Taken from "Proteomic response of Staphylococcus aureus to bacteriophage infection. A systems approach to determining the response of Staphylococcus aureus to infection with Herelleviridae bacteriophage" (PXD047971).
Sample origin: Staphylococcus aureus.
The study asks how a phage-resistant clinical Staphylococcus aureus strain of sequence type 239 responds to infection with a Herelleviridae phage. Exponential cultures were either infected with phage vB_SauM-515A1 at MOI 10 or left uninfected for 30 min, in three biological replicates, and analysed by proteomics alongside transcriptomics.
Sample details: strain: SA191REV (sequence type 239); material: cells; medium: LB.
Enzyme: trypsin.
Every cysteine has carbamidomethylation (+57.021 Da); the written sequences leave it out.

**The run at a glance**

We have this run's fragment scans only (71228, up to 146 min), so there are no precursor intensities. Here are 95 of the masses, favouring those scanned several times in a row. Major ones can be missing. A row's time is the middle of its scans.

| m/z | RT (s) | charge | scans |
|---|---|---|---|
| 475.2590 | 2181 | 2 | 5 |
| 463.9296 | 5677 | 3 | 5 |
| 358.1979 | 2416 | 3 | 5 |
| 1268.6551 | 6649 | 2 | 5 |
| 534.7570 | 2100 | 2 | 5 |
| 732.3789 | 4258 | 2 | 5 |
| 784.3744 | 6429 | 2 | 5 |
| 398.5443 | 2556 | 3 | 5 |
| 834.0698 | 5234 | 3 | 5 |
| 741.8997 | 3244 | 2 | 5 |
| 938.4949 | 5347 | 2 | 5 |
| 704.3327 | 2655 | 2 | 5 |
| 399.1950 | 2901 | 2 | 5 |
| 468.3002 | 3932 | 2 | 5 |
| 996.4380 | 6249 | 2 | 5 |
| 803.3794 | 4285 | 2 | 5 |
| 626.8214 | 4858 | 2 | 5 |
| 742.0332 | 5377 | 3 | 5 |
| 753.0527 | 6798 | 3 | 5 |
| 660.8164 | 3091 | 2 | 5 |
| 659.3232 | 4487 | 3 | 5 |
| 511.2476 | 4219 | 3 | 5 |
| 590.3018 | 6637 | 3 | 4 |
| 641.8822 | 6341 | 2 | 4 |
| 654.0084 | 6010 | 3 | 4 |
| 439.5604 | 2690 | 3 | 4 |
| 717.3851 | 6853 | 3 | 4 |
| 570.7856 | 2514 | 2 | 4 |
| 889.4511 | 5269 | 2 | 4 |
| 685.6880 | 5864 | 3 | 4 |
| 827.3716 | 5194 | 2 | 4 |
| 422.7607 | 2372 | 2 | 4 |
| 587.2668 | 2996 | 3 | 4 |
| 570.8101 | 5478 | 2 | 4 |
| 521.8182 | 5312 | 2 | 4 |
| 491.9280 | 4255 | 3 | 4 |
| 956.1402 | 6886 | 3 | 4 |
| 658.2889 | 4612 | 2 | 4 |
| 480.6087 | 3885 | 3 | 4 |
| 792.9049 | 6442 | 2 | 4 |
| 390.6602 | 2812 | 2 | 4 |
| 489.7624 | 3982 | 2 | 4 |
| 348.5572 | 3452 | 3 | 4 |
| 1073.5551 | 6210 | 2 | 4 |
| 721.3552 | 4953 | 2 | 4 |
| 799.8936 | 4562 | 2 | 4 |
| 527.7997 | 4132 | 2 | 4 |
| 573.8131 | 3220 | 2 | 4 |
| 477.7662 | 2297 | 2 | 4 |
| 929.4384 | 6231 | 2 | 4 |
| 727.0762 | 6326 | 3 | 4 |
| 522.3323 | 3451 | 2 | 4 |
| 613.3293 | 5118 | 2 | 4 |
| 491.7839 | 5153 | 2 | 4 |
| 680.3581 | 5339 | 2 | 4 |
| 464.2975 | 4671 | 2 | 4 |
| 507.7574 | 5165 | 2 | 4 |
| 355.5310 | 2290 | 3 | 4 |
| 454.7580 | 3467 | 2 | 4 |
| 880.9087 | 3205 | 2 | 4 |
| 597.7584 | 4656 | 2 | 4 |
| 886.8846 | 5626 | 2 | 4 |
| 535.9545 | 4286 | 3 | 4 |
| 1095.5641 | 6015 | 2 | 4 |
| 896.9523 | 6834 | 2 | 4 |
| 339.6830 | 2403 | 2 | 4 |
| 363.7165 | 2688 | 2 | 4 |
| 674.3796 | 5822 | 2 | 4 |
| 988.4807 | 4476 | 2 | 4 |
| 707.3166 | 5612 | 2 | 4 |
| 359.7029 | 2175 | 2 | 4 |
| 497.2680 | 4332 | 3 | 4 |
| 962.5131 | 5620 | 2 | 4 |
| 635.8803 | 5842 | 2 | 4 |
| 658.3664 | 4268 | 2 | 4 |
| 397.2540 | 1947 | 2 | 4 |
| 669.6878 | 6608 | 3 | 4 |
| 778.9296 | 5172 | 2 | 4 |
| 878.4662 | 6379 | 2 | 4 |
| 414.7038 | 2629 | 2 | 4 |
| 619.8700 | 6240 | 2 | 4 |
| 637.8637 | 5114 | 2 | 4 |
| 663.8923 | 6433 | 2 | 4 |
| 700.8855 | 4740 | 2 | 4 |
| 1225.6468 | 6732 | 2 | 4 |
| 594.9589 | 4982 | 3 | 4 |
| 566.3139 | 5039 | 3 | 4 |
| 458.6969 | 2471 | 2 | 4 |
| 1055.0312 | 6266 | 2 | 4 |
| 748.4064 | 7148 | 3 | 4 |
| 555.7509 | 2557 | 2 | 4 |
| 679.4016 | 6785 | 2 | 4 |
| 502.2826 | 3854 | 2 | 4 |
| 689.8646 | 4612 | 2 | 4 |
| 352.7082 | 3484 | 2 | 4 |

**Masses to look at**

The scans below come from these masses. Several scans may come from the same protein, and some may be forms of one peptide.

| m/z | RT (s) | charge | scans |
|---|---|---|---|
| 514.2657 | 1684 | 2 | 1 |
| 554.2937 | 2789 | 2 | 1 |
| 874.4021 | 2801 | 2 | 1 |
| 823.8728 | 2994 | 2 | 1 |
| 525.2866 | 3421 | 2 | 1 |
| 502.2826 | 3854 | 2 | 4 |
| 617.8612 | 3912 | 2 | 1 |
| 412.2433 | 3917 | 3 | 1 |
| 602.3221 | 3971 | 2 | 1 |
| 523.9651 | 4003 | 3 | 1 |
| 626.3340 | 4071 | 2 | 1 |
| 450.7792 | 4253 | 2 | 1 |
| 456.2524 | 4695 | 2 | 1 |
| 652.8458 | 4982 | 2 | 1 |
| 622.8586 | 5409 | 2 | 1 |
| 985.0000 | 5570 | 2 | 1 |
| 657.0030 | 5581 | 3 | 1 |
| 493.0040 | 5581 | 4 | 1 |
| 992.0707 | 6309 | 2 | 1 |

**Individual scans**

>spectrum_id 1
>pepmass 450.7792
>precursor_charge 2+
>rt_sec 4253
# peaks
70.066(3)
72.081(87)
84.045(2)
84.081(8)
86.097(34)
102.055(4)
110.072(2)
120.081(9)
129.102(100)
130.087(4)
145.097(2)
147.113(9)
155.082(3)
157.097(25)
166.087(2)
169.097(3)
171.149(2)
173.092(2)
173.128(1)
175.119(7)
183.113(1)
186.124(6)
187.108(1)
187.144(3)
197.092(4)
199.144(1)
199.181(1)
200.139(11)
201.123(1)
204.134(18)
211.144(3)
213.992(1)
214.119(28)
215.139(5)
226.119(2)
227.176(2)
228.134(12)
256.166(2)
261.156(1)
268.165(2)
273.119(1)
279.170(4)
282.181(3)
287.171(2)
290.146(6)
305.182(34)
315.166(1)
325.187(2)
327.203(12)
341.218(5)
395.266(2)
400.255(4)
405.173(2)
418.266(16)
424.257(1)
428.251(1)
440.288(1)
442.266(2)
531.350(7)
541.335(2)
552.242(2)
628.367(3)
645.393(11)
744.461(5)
Interpretation: GVVNILTGK (almost certain, 99%)
From: Putative aldehyde dehydrogenase AldA (aldA, Q99X54)
Peak labels: 129.102 -> a2; 72.081 -> V immonium; 86.097 -> L/I immonium; 305.182 -> y3; 214.119 -> internal-VN; 157.097 -> b2; 204.134 -> y2; 418.266 -> y4; 228.134 -> internal-NI; 327.203 -> internal-VNI; 645.393 -> y6; 200.139 -> internal-NI-CO; 147.113 -> y1; 84.081 -> K-NH3 immonium; 531.350 -> y5; 186.124 -> y2-H2O; 341.218 -> internal-NIL; 744.461 -> y7; 215.139 -> internal-LT; 130.087 -> y1-NH3; 400.255 -> y4-H2O; 187.144 -> internal-LT-CO; 628.367 -> y6-NH3; 442.266 -> parent-NH3++; 287.171 -> y3-H2O; 171.149 -> internal-VV-CO; 256.166 -> b3; 227.176 -> internal-IL; 440.288 -> internal-VNIL; 187.108 -> y2-NH3; 199.181 -> internal-IL-CO; 201.123 -> y4-NH3++; 199.144 -> internal-VV

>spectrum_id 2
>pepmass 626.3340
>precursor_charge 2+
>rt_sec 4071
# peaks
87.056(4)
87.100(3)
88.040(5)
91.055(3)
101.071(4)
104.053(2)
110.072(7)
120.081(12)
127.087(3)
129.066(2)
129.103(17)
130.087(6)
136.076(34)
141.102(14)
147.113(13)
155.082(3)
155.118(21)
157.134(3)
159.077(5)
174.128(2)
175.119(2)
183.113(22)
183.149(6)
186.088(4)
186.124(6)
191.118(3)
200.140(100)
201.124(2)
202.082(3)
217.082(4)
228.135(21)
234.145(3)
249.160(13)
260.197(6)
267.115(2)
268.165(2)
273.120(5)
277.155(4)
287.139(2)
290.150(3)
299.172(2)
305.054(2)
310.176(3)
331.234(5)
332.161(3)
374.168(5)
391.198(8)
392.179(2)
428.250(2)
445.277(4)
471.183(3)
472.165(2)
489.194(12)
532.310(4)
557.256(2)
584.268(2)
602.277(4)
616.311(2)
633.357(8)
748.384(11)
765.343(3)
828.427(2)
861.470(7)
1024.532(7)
Interpretation: NIYIDTSNALK (almost certain, 99%)
From: Putative aldehyde dehydrogenase AldA (aldA, Q99X54)
Peak labels: 200.140 -> a2; 136.076 -> Y immonium; 228.135 -> b2; 129.103 -> y1-H2O; 249.160 -> internal-IY-CO; 147.113 -> y1; 748.384 -> y7; 391.198 -> b3; 633.357 -> y6; 861.470 -> y8; 1024.532 -> y9; 130.087 -> y1-NH3; 260.197 -> y2; 273.120 -> internal-SNA; 374.168 -> b3-NH3; 88.040 -> D immonium; 331.234 -> y3; 277.155 -> internal-IY; 186.088 -> internal-NA; 532.310 -> y5; 445.277 -> y4; 87.056 -> a1; 217.082 -> internal-DT; 602.277 -> b5-NH3; 202.082 -> internal-SN; 392.179 -> internal-YID; 428.250 -> y4-NH3; 299.172 -> internal-NAL

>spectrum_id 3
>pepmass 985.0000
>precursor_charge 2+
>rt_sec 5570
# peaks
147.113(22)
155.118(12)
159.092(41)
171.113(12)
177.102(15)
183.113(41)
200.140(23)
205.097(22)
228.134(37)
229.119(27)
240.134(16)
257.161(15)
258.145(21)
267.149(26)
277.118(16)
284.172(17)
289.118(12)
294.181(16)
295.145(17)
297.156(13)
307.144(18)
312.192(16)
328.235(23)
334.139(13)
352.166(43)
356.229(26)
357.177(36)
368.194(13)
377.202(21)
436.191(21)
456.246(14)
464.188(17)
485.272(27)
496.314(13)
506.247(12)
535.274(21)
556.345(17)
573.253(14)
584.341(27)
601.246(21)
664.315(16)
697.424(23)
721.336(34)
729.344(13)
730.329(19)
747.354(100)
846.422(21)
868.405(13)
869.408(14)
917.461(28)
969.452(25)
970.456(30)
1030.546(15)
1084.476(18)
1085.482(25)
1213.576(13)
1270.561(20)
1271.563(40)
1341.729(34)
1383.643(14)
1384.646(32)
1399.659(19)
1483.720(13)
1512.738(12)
Interpretation: GFFFEPTLIAVPDNHHK (almost certain, 99%)
From: Putative aldehyde dehydrogenase AldA (aldA, Q99X54)
Peak labels: 747.354 -> y6; 352.166 -> b3; 1341.729 -> y12; 917.461 -> y8; 205.097 -> b2; 147.113 -> y1; 601.246 -> internal-PDNHH; 846.422 -> y7; 535.274 -> y4; 730.329 -> y6-NH3; 284.172 -> y2; 464.188 -> internal-PDNH; 294.181 -> internal-PTL-H2O; 312.192 -> internal-PTL; 177.102 -> a2; 1030.546 -> y9; 729.344 -> y6-H2O; 496.314 -> internal-PTLIA

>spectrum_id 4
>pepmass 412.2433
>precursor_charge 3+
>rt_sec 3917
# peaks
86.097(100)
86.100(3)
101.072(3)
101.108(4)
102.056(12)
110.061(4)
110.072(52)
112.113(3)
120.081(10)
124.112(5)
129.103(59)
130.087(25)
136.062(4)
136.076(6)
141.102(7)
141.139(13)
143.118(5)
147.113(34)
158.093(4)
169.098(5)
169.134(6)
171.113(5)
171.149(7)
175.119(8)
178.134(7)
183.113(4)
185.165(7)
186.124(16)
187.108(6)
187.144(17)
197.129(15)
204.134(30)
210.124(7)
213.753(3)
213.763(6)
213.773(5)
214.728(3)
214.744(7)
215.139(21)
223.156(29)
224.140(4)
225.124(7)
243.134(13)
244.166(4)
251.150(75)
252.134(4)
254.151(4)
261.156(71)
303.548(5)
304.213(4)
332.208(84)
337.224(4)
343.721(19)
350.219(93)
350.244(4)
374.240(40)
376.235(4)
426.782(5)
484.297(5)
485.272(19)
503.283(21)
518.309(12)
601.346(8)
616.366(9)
Interpretation: HLVPATLELGGK (almost certain, 99%)
From: Putative aldehyde dehydrogenase AldA (aldA, Q99X54)
Peak labels: 86.097 -> L/I immonium; 350.219 -> b3; 332.208 -> b3-H2O; 251.150 -> b2; 261.156 -> y3; 129.103 -> y1-H2O; 110.072 -> H immonium; 374.240 -> y4; 147.113 -> y1; 204.134 -> y2; 223.156 -> a2; 130.087 -> y1-NH3; 215.139 -> internal-TL; 503.283 -> y5; 485.272 -> y5-H2O; 187.144 -> internal-TL-CO; 186.124 -> y2-H2O; 197.129 -> internal-VP; 243.134 -> internal-LE; 102.056 -> E immonium; 518.309 -> b5; 616.366 -> y6; 601.346 -> b6-H2O; 141.102 -> internal-PA-CO; 225.124 -> internal-LE-H2O; 187.108 -> y2-NH3; 169.134 -> internal-VP-CO; 143.118 -> internal-LG-CO; 169.098 -> internal-PA; 171.113 -> internal-LG; 224.140 -> b4++; 101.108 -> K immonium

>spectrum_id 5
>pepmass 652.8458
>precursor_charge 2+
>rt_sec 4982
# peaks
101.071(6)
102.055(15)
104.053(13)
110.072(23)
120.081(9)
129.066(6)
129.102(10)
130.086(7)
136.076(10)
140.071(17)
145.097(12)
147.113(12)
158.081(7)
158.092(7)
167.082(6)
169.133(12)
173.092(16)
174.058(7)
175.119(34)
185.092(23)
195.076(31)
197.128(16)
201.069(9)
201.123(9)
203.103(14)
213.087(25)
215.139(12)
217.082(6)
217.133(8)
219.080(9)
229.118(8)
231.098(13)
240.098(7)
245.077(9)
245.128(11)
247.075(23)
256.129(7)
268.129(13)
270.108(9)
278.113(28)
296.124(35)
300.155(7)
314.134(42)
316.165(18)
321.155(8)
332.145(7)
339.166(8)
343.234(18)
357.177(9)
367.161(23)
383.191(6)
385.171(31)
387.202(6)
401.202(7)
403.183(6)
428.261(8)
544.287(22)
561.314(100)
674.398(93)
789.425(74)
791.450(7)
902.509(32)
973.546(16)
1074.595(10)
Interpretation: ETTAIDIPFAAR (almost certain, 99%)
From: Putative aldehyde dehydrogenase AldA (aldA, Q99X54)
Peak labels: 561.314 -> y5; 674.398 -> y6; 789.425 -> y7; 314.134 -> b3-H2O; 175.119 -> y1; 902.509 -> y8; 385.171 -> b4-H2O; 213.087 -> b2-H2O; 544.287 -> y5-NH3; 316.165 -> internal-PFA; 973.546 -> y9; 173.092 -> internal-TA; 102.055 -> a1; 203.103 -> a2; 231.098 -> b2; 145.097 -> internal-TA-CO; 245.128 -> internal-PF; 1074.595 -> y10; 120.081 -> F immonium; 201.123 -> internal-ID-CO; 229.118 -> internal-ID; 217.133 -> internal-PF-CO; 300.155 -> internal-AID; 332.145 -> b3; 401.202 -> internal-TAID; 158.092 -> y1-NH3; 403.183 -> b4; 387.202 -> internal-PFAA

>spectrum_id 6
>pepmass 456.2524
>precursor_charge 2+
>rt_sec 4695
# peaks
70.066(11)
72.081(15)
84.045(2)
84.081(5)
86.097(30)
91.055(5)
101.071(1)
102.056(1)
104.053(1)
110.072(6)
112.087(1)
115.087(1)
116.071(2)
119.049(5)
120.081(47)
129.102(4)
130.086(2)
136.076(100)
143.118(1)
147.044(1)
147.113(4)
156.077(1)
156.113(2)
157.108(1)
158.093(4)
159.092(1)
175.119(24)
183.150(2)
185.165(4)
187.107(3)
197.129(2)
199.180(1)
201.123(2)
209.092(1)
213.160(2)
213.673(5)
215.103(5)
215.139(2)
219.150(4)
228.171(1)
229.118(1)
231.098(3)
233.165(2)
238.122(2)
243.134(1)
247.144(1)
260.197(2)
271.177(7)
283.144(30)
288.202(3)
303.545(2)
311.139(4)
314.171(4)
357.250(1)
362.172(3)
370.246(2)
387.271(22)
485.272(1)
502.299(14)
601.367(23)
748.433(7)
Interpretation: YFVDVLR (almost certain, 99%)
From: SDR family NAD(P)-dependent oxidoreductase (G0004_07300, A0A6B5KWA6)
Peak labels: 136.076 -> Y immonium; 120.081 -> F immonium; 283.144 -> a2; 86.097 -> L/I immonium; 175.119 -> y1; 601.367 -> y5; 387.271 -> y3; 72.081 -> V immonium; 502.299 -> y4; 271.177 -> y2-NH3; 748.433 -> y6; 215.103 -> internal-VD; 314.171 -> internal-VDV; 219.150 -> internal-FV-CO; 311.139 -> b2; 185.165 -> internal-VL-CO; 158.093 -> y1-NH3; 187.107 -> internal-VD-CO; 362.172 -> internal-FVD; 288.202 -> y2; 213.160 -> internal-VL; 370.246 -> y3-NH3; 112.087 -> R-NH3 immonium; 157.108 -> y1-H2O; 247.144 -> internal-FV; 485.272 -> y4-NH3

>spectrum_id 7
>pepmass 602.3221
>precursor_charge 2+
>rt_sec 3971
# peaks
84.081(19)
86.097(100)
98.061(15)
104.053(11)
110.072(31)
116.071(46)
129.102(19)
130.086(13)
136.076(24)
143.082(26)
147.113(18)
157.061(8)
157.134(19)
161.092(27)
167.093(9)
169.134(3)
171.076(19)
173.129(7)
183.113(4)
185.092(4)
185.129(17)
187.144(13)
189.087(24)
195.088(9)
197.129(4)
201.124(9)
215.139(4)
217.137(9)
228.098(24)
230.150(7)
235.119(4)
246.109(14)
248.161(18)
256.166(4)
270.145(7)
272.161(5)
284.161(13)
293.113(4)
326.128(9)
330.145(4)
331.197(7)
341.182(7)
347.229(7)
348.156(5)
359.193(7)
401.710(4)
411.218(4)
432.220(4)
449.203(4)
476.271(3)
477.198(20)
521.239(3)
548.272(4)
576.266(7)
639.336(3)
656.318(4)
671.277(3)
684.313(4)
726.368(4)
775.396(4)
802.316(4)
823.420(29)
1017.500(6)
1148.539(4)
Interpretation: IAMIETLNNGK (about even, 40%)
From: Putative aldehyde dehydrogenase AldA (aldA, Q99X54), if the peptide is right
Peak labels: 86.097 -> L/I immonium; 157.134 -> a2; 129.102 -> y1-H2O; 84.081 -> K-NH3 immonium; 147.113 -> y1; 185.129 -> b2; 130.086 -> y1-NH3; 104.053 -> M immonium; 432.220 -> y4; 775.396 -> y7

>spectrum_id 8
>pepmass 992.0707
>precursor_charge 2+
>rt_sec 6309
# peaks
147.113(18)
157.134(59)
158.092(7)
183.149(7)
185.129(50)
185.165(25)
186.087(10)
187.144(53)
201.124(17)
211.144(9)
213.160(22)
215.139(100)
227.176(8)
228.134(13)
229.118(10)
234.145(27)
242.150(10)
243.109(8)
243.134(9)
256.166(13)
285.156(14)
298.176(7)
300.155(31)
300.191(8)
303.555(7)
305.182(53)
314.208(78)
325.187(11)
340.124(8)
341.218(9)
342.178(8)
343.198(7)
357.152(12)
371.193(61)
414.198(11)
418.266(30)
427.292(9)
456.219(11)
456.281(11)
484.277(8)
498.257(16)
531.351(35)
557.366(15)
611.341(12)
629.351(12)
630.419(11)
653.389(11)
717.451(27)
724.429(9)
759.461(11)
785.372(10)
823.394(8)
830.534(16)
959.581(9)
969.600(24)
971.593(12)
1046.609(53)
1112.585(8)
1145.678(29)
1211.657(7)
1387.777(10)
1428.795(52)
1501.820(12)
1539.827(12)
Interpretation: TIVIQPSSSTPLSLLEVAK (highly likely, 85%)
From: Putative aldehyde dehydrogenase AldA (aldA, Q99X54)
Peak labels: 215.139 -> b2; 314.208 -> b3; 187.144 -> a2; 1428.795 -> y14; 300.155 -> internal-EVA; 969.600 -> y9; 147.113 -> y1; 201.124 -> y2-NH3; 1539.827 -> y15-NH3; 653.389 -> internal-PLSLLE; 759.461 -> y7; 427.292 -> b4; 341.218 -> internal-VIQ; 300.191 -> y3-NH3; 298.176 -> internal-PLS

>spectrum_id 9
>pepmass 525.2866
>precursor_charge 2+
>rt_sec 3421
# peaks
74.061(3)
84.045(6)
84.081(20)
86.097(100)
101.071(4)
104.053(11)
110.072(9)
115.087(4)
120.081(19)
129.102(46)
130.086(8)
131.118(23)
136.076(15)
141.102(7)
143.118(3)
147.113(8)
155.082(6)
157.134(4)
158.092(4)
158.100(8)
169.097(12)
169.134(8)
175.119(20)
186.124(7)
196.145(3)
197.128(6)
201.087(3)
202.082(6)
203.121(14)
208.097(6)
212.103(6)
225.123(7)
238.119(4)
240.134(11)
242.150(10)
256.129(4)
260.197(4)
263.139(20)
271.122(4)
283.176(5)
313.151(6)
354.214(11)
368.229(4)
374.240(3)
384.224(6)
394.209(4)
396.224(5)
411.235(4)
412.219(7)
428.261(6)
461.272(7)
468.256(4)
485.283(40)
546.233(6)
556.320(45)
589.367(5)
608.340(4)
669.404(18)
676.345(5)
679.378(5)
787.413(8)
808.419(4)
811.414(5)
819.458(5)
Interpretation: LQEAFSNIK (almost certain, 99%)
From: Putative aldehyde dehydrogenase AldA (aldA, Q99X54)
Peak labels: 86.097 -> L/I immonium; 129.102 -> y1-H2O; 84.081 -> K-NH3 immonium; 120.081 -> F immonium; 242.150 -> b2; 130.086 -> y1-NH3; 147.113 -> y1; 225.123 -> b2-NH3; 461.272 -> y4; 84.045 -> E-H2O immonium; 679.378 -> y6; 260.197 -> y2; 608.340 -> y5; 808.419 -> y7; 101.071 -> Q immonium; 374.240 -> y3

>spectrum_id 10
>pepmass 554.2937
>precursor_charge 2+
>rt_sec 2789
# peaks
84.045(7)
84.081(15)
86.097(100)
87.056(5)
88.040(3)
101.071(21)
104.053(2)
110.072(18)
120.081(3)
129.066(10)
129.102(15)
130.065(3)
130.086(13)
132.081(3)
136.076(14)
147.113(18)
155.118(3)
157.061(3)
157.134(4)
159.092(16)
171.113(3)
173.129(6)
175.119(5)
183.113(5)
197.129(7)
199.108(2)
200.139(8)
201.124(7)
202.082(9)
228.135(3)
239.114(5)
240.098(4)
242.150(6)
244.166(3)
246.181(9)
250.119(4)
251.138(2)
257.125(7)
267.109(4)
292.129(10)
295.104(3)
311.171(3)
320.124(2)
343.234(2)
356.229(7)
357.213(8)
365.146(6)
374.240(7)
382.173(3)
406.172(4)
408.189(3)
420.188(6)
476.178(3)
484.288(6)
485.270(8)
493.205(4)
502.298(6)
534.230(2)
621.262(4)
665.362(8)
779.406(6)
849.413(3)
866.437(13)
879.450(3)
Interpretation: GALSNYQQVK (almost certain, 99%)
From: Putative aldehyde dehydrogenase AldA (aldA, Q99X54)
Peak labels: 86.097 -> L/I immonium; 101.071 -> a2; 147.113 -> y1; 129.102 -> y1-H2O; 84.081 -> K-NH3 immonium; 136.076 -> Y immonium; 130.086 -> y1-NH3; 866.437 -> y7; 129.066 -> b2; 292.129 -> internal-YQ; 202.082 -> internal-SN; 246.181 -> y2; 665.362 -> y5; 357.213 -> y3-NH3; 485.270 -> y4-NH3; 200.139 -> internal-QV-CO; 201.124 -> internal-LS; 356.229 -> y3-H2O; 374.240 -> y3; 84.045 -> Q-NH3 immonium; 257.125 -> internal-QQ; 365.146 -> internal-SNY; 242.150 -> b3; 502.298 -> y4; 420.188 -> internal-YQQ; 173.129 -> internal-LS-CO; 779.406 -> y6; 484.288 -> y4-H2O; 87.056 -> N immonium; 183.113 -> internal-LS-H2O; 406.172 -> internal-NYQ; 493.205 -> internal-SNYQ; 849.413 -> y7-NH3; 311.171 -> b4-H2O; 228.135 -> internal-QV; 534.230 -> internal-NYQQ

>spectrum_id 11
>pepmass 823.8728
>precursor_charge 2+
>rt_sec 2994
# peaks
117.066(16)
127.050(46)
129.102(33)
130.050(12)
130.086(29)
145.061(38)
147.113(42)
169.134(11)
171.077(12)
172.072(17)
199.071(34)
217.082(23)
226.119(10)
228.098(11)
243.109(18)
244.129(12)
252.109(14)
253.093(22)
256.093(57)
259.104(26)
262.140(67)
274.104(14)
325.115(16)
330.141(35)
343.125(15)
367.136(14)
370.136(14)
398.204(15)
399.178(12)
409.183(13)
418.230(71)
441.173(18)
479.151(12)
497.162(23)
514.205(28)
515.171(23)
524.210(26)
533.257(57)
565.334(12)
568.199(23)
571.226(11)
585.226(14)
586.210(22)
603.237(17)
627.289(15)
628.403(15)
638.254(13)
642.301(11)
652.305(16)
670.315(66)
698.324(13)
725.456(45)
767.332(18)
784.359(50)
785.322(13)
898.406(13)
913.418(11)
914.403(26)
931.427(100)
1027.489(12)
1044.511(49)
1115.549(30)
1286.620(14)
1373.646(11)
Interpretation: GSESGNAIFNHDGVDK (almost certain, 99%)
From: Putative aldehyde dehydrogenase AldA (aldA, Q99X54)
Peak labels: 931.427 -> y8; 418.230 -> y4; 262.140 -> y2; 670.315 -> y6; 533.257 -> y5; 256.093 -> b3-H2O; 784.359 -> y7; 1044.511 -> y9; 127.050 -> b2-H2O; 147.113 -> y1; 145.061 -> b2; 330.141 -> internal-SGNA; 199.071 -> internal-SE-H2O; 129.102 -> y1-H2O; 1115.549 -> y10; 130.086 -> y1-NH3; 514.205 -> internal-FNHD; 914.403 -> y8-NH3; 259.104 -> internal-SGN; 217.082 -> internal-SE; 515.171 -> b6-NH3; 586.210 -> b7-NH3; 253.093 -> internal-HD; 243.109 -> internal-GNA; 767.332 -> y7-NH3; 603.237 -> b7; 172.072 -> internal-GN; 117.066 -> a2; 652.305 -> y6-H2O; 343.125 -> b4-H2O; 1286.620 -> y12; 367.136 -> internal-NHD; 252.109 -> internal-NH; 585.226 -> b7-H2O; 274.104 -> b3; 409.183 -> internal-HDGV; 244.129 -> y2-H2O; 399.178 -> internal-FNH; 1027.489 -> y9-NH3; 913.418 -> y8-H2O; 1373.646 -> y13

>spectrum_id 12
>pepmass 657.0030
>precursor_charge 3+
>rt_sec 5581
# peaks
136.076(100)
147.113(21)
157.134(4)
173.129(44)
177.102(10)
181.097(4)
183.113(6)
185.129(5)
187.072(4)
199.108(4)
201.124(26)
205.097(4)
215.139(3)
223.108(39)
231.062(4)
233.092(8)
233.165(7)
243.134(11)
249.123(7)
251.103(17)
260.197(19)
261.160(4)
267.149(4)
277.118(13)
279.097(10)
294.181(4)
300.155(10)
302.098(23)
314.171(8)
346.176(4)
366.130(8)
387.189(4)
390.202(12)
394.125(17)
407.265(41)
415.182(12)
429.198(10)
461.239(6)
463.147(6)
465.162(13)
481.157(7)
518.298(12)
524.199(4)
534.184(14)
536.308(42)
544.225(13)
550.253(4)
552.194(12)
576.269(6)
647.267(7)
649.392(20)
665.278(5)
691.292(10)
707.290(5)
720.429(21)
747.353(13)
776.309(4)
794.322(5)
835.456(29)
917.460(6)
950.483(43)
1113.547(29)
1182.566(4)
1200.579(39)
The same neutral mass as scan 3, in a different charge state and at about the same time. Recurring here: that scan's b2, y1, y6 and y8.
Interpretation: GFFFEPTLIAVPDNHHK (highly likely, 90%)
From: Putative aldehyde dehydrogenase AldA (aldA, Q99X54)
Peak labels: 147.113 -> y1; 747.353 -> y6; 177.102 -> a2; 917.460 -> y8; 267.149 -> y2-NH3; 205.097 -> b2
Likely interfering peptide: ISYDDAIEFLK (2+), giving 201.124 -> b2; 260.197 -> y2; 407.265 -> y3; 536.308 -> y4; 649.392 -> y5; 665.278 -> b6; 720.429 -> y6; 835.456 -> y7; 950.483 -> y8; 1113.547 -> y9; 1200.579 -> y10

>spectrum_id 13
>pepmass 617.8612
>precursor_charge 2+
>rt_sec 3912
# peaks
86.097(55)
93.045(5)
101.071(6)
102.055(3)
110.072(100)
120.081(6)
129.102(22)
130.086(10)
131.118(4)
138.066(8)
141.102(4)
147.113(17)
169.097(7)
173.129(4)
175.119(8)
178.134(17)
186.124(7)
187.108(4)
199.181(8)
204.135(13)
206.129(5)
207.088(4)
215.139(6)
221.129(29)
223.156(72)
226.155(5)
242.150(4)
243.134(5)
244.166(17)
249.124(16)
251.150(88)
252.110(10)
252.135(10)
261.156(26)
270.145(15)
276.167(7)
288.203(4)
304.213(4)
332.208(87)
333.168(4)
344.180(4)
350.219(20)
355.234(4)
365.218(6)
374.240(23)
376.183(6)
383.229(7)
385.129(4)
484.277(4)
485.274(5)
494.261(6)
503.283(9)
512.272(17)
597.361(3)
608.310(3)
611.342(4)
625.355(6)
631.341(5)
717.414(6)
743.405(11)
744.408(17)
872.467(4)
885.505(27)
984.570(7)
Same neutral mass as scan 4, at another charge and at about the same time. Recurring here: scan 4's b2, b3, y1, y2, y3, y4 and y5.
Interpretation: HLVPATLELGGK (almost certain, 99%)
From: Putative aldehyde dehydrogenase AldA (aldA, Q99X54)
Peak labels: 110.072 -> H immonium; 251.150 -> b2; 332.208 -> b3-H2O; 223.156 -> a2; 86.097 -> L/I immonium; 885.505 -> y9; 261.156 -> y3; 374.240 -> y4; 129.102 -> y1-H2O; 350.219 -> b3; 512.272 -> internal-PATLE; 147.113 -> y1; 270.145 -> internal-PAT; 204.135 -> y2; 252.135 -> internal-PAT-H2O; 130.086 -> y1-NH3; 503.283 -> y5; 984.570 -> y10; 383.229 -> internal-PATL; 169.097 -> internal-PA; 186.124 -> y2-H2O; 625.355 -> internal-PATLEL; 717.414 -> y7; 215.139 -> internal-TL; 485.274 -> y5-H2O; 243.134 -> internal-LE; 344.180 -> internal-TLE; 484.277 -> y10-NH3++; 187.108 -> y2-NH3; 141.102 -> internal-PA-CO; 102.055 -> E immonium

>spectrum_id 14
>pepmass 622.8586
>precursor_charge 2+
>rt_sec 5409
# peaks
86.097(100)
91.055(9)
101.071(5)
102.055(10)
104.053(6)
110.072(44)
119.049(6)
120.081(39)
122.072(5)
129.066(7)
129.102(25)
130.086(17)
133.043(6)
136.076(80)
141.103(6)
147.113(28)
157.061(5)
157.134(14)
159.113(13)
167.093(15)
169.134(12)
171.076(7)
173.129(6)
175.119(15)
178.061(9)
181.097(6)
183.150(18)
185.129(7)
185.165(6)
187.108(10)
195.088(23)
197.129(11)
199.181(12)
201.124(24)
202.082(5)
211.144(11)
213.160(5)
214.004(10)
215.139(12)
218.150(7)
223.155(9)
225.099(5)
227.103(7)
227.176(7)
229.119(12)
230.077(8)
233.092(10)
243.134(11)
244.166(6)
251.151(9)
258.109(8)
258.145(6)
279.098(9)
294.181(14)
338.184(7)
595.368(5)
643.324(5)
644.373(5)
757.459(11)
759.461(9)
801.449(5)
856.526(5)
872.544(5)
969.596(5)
Against scan 8, this peptide measures about 738.42 Da lighter. The peaks in common include scan 8's y1, y7 and y9.
Interpretation: SSTPLSLLEVAK (highly likely, 90%)
From: Putative aldehyde dehydrogenase AldA (aldA, Q99X54)
Peak labels: 86.097 -> L/I immonium; 147.113 -> y1; 129.102 -> y1-H2O; 201.124 -> y2-NH3; 130.086 -> y1-NH3; 102.055 -> E immonium; 759.461 -> y7; 258.109 -> b3-H2O; 218.150 -> y2; 157.061 -> b2-H2O; 872.544 -> y8; 969.596 -> y9

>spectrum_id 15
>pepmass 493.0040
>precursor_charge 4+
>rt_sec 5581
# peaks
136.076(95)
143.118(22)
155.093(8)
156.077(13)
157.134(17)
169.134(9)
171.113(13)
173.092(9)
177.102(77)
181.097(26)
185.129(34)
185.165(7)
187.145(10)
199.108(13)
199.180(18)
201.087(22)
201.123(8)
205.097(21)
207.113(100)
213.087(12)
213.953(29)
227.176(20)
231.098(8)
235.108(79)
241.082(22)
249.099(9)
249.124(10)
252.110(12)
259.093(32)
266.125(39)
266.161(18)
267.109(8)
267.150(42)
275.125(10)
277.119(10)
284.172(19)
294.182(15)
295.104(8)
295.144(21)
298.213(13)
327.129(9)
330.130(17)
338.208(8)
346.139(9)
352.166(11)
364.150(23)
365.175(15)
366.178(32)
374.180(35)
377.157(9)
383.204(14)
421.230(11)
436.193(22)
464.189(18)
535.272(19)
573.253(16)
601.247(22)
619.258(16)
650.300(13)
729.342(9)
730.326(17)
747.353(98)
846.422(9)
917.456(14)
The same neutral mass as scan 12, at another charge and at about the same time. Shared peaks include that scan's b2, y6 and y8.
Interpretation: GFFFEPTLIAVPDNHHK (almost certain, 99%)
From: Putative aldehyde dehydrogenase AldA (aldA, Q99X54)
Peak labels: 747.353 -> y6; 177.102 -> a2; 374.180 -> y6++; 601.247 -> internal-PDNHH; 205.097 -> b2; 535.272 -> y4; 284.172 -> y2; 464.189 -> internal-PDNH; 266.161 -> y2-H2O; 730.326 -> y6-NH3; 365.175 -> y6-H2O++; 917.456 -> y8; 650.300 -> y5; 298.213 -> internal-LIA; 352.166 -> b3; 421.230 -> y3; 846.422 -> y7; 729.342 -> y6-H2O; 327.129 -> internal-PDN

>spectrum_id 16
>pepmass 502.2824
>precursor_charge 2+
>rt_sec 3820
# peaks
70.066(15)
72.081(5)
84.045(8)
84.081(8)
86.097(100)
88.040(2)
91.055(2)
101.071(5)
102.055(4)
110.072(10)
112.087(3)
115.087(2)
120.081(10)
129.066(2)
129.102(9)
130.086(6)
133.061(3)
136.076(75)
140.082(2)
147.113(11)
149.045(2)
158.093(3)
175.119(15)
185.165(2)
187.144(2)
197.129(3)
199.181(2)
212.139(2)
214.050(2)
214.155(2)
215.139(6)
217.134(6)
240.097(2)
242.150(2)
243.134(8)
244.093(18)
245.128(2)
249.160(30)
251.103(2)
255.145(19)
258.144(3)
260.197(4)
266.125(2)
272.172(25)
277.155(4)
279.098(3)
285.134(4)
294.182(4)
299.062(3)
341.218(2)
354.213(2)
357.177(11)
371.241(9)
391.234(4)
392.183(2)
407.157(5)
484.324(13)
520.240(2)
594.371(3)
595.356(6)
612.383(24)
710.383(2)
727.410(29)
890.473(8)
Interpretation: IYDQLVPR (almost certain, 99%)
From: Putative aldehyde dehydrogenase AldA (aldA, Q99X54)
Peak labels: 86.097 -> L/I immonium; 136.076 -> Y immonium; 249.160 -> a2; 727.410 -> y6; 272.172 -> y2; 612.383 -> y5; 255.145 -> y2-NH3; 244.093 -> internal-DQ; 70.066 -> P immonium; 175.119 -> y1; 484.324 -> y4; 357.177 -> internal-DQL; 371.241 -> y3; 890.473 -> y7; 84.045 -> Q-NH3 immonium; 595.356 -> y5-NH3; 101.071 -> Q immonium; 407.157 -> internal-YDQ; 72.081 -> V immonium; 277.155 -> b2; 279.098 -> internal-YD; 158.093 -> y1-NH3; 197.129 -> internal-VP; 112.087 -> R-NH3 immonium; 251.103 -> internal-YD-CO; 354.213 -> y3-NH3; 242.150 -> internal-QL; 520.240 -> b4; 88.040 -> D immonium; 214.155 -> internal-QL-CO; 392.183 -> b3; 341.218 -> internal-QLV; 710.383 -> y6-NH3

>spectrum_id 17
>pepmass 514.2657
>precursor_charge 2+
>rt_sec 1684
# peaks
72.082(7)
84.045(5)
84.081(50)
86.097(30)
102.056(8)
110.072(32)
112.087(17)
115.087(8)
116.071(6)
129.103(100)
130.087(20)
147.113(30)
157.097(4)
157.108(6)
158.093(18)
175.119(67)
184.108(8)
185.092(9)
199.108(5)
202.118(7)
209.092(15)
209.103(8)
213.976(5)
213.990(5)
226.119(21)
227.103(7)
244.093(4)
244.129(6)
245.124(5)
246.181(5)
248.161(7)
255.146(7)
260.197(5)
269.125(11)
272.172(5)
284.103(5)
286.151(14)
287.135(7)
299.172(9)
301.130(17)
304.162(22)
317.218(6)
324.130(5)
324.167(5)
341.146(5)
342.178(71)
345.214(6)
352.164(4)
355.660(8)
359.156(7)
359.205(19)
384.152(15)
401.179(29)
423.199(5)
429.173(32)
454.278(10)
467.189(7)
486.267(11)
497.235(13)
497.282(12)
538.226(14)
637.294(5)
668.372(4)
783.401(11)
Interpretation: DKDVDHAVK via the M+1 peak (almost certain, 99%)
From: Putative aldehyde dehydrogenase AldA (aldA, Q99X54)
Peak labels: 129.103 -> y1-H2O; 84.081 -> K-NH3 immonium; 110.072 -> H immonium; 147.113 -> y1; 226.119 -> b2-H2O; 130.087 -> y1-NH3; 783.401 -> y7; 454.278 -> y4; 355.660 -> b6++; 467.189 -> internal-DVDH; 359.156 -> b3; 227.103 -> b2-NH3; 72.082 -> V immonium; 244.129 -> b2; 317.218 -> y3; 246.181 -> y2; 423.199 -> internal-VDHA; 324.130 -> internal-DHA; 341.146 -> b3-H2O; 352.164 -> internal-VDH; 668.372 -> y6

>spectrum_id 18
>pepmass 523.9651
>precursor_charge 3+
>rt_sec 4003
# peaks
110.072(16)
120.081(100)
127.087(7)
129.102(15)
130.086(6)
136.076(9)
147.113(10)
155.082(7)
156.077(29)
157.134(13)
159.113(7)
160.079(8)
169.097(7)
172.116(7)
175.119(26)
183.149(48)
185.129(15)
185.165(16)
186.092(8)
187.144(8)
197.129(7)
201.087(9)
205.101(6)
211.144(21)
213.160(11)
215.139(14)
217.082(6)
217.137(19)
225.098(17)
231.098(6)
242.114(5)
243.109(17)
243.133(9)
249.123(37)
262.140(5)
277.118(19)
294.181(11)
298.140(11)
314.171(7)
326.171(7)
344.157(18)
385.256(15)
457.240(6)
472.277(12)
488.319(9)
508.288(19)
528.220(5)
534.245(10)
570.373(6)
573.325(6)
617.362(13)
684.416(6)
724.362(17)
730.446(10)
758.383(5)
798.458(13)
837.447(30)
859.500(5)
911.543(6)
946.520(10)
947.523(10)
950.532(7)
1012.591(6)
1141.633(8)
Interpretation: IAMIETLNNGKPIR (highly likely, 90%)
From: Putative aldehyde dehydrogenase AldA (aldA, Q99X54)
Peak labels: 175.119 -> y1; 185.129 -> b2; 385.256 -> y3; 157.134 -> a2; 798.458 -> y7; 1141.633 -> y10; 1012.591 -> y9; 570.373 -> y5; 911.543 -> y8; 684.416 -> y6
Likely interfering peptide: PIITDVYAR (2+), giving 211.144 -> b2; 508.288 -> y4; 724.362 -> y6; 837.447 -> y7; 950.532 -> y8

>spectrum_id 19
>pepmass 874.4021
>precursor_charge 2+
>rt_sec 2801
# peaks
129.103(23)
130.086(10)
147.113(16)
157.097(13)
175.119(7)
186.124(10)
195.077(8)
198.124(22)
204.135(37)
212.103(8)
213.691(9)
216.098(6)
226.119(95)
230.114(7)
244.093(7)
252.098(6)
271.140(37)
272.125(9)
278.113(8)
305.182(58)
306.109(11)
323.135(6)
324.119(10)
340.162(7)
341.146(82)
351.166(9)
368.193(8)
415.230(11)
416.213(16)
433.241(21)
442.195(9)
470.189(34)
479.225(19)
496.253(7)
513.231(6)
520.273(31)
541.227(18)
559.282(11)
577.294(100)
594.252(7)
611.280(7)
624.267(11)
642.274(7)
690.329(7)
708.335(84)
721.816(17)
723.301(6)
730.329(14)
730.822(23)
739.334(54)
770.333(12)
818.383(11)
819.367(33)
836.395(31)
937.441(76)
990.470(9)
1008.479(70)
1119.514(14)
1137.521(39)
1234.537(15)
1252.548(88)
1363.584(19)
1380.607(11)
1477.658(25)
Interpretation: VGNPQDEATQMGSQTGK (almost certain, 99%)
From: a variant or close relative of Putative aldehyde dehydrogenase AldA (aldA, Q99X54)
Peak labels: 577.294 -> y6; 226.119 -> internal-PQ; 1252.548 -> y12; 708.335 -> y7; 341.146 -> internal-PQD; 937.441 -> y9; 1008.479 -> y10; 305.182 -> y3; 739.334 -> y14++; 1137.521 -> y11; 204.135 -> y2; 271.140 -> b3; 470.189 -> internal-PQDE; 819.367 -> y8-NH3; 520.273 -> y5; 836.395 -> y8; 1477.658 -> y14; 129.103 -> a2; 730.822 -> y14-NH3++; 198.124 -> internal-PQ-CO; 433.241 -> y4; 1363.584 -> y13-NH3; 479.225 -> b5-NH3; 541.227 -> internal-PQDEA; 147.113 -> y1; 416.213 -> y4-NH3; 1234.537 -> y12-H2O; 1119.514 -> y11-H2O; 730.329 -> y14-H2O++; 157.097 -> b2; 415.230 -> y4-H2O; 818.383 -> y8-H2O; 559.282 -> y6-H2O; 1380.607 -> y13; 130.086 -> y1-NH3; 186.124 -> y2-H2O; 990.470 -> y10-H2O; 351.166 -> b4-NH3; 368.193 -> b4; 212.103 -> internal-NP; 230.114 -> internal-TQ; 340.162 -> internal-NPQ; 690.329 -> y7-H2O; 611.280 -> b6; 594.252 -> b6-NH3; 244.093 -> internal-QD; 642.274 -> internal-PQDEAT; 496.253 -> b5; 723.301 -> b7-NH3; 216.098 -> internal-SQ

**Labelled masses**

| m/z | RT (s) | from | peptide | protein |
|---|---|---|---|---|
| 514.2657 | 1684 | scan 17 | DKDVDHAVK via the M+1 peak | aldA |
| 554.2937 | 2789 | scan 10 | GALSNYQQVK | aldA |
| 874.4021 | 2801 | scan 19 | VGNPQDEATQMGSQTGK | a variant or close relative of aldA |
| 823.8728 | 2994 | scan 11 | GSESGNAIFNHDGVDK | aldA |
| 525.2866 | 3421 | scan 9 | LQEAFSNIK | aldA |
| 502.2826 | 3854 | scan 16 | IYDQLVPR | aldA |
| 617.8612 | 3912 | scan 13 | HLVPATLELGGK | aldA |
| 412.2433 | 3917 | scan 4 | HLVPATLELGGK | aldA |
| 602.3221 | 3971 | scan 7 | IAMIETLNNGK (only a guess) | aldA, if the peptide is right |
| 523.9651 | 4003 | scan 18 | IAMIETLNNGKPIR | aldA |
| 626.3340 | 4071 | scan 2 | NIYIDTSNALK | aldA |
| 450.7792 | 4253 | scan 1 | GVVNILTGK | aldA |
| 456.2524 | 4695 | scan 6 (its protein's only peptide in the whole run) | YFVDVLR | SDR family NAD(P)-dependent oxidoreductase (A0A6B5KWA6) (rests on one peptide) |
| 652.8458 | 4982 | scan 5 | ETTAIDIPFAAR | aldA |
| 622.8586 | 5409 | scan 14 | SSTPLSLLEVAK | aldA |
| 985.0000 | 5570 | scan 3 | GFFFEPTLIAVPDNHHK | aldA |
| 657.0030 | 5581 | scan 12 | GFFFEPTLIAVPDNHHK | aldA |
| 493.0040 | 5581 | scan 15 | GFFFEPTLIAVPDNHHK | aldA |
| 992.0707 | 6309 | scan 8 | TIVIQPSSSTPLSLLEVAK | aldA |

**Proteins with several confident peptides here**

- Scans 1, 2, 3, 4, 5, 8, 9, 10, 11, 12, 13, 14, 15, 16, 17, 18 and 19: 14 peptides of Putative aldehyde dehydrogenase AldA (aldA, Q99X54) or of its close relatives. Scan 7 may belong here too.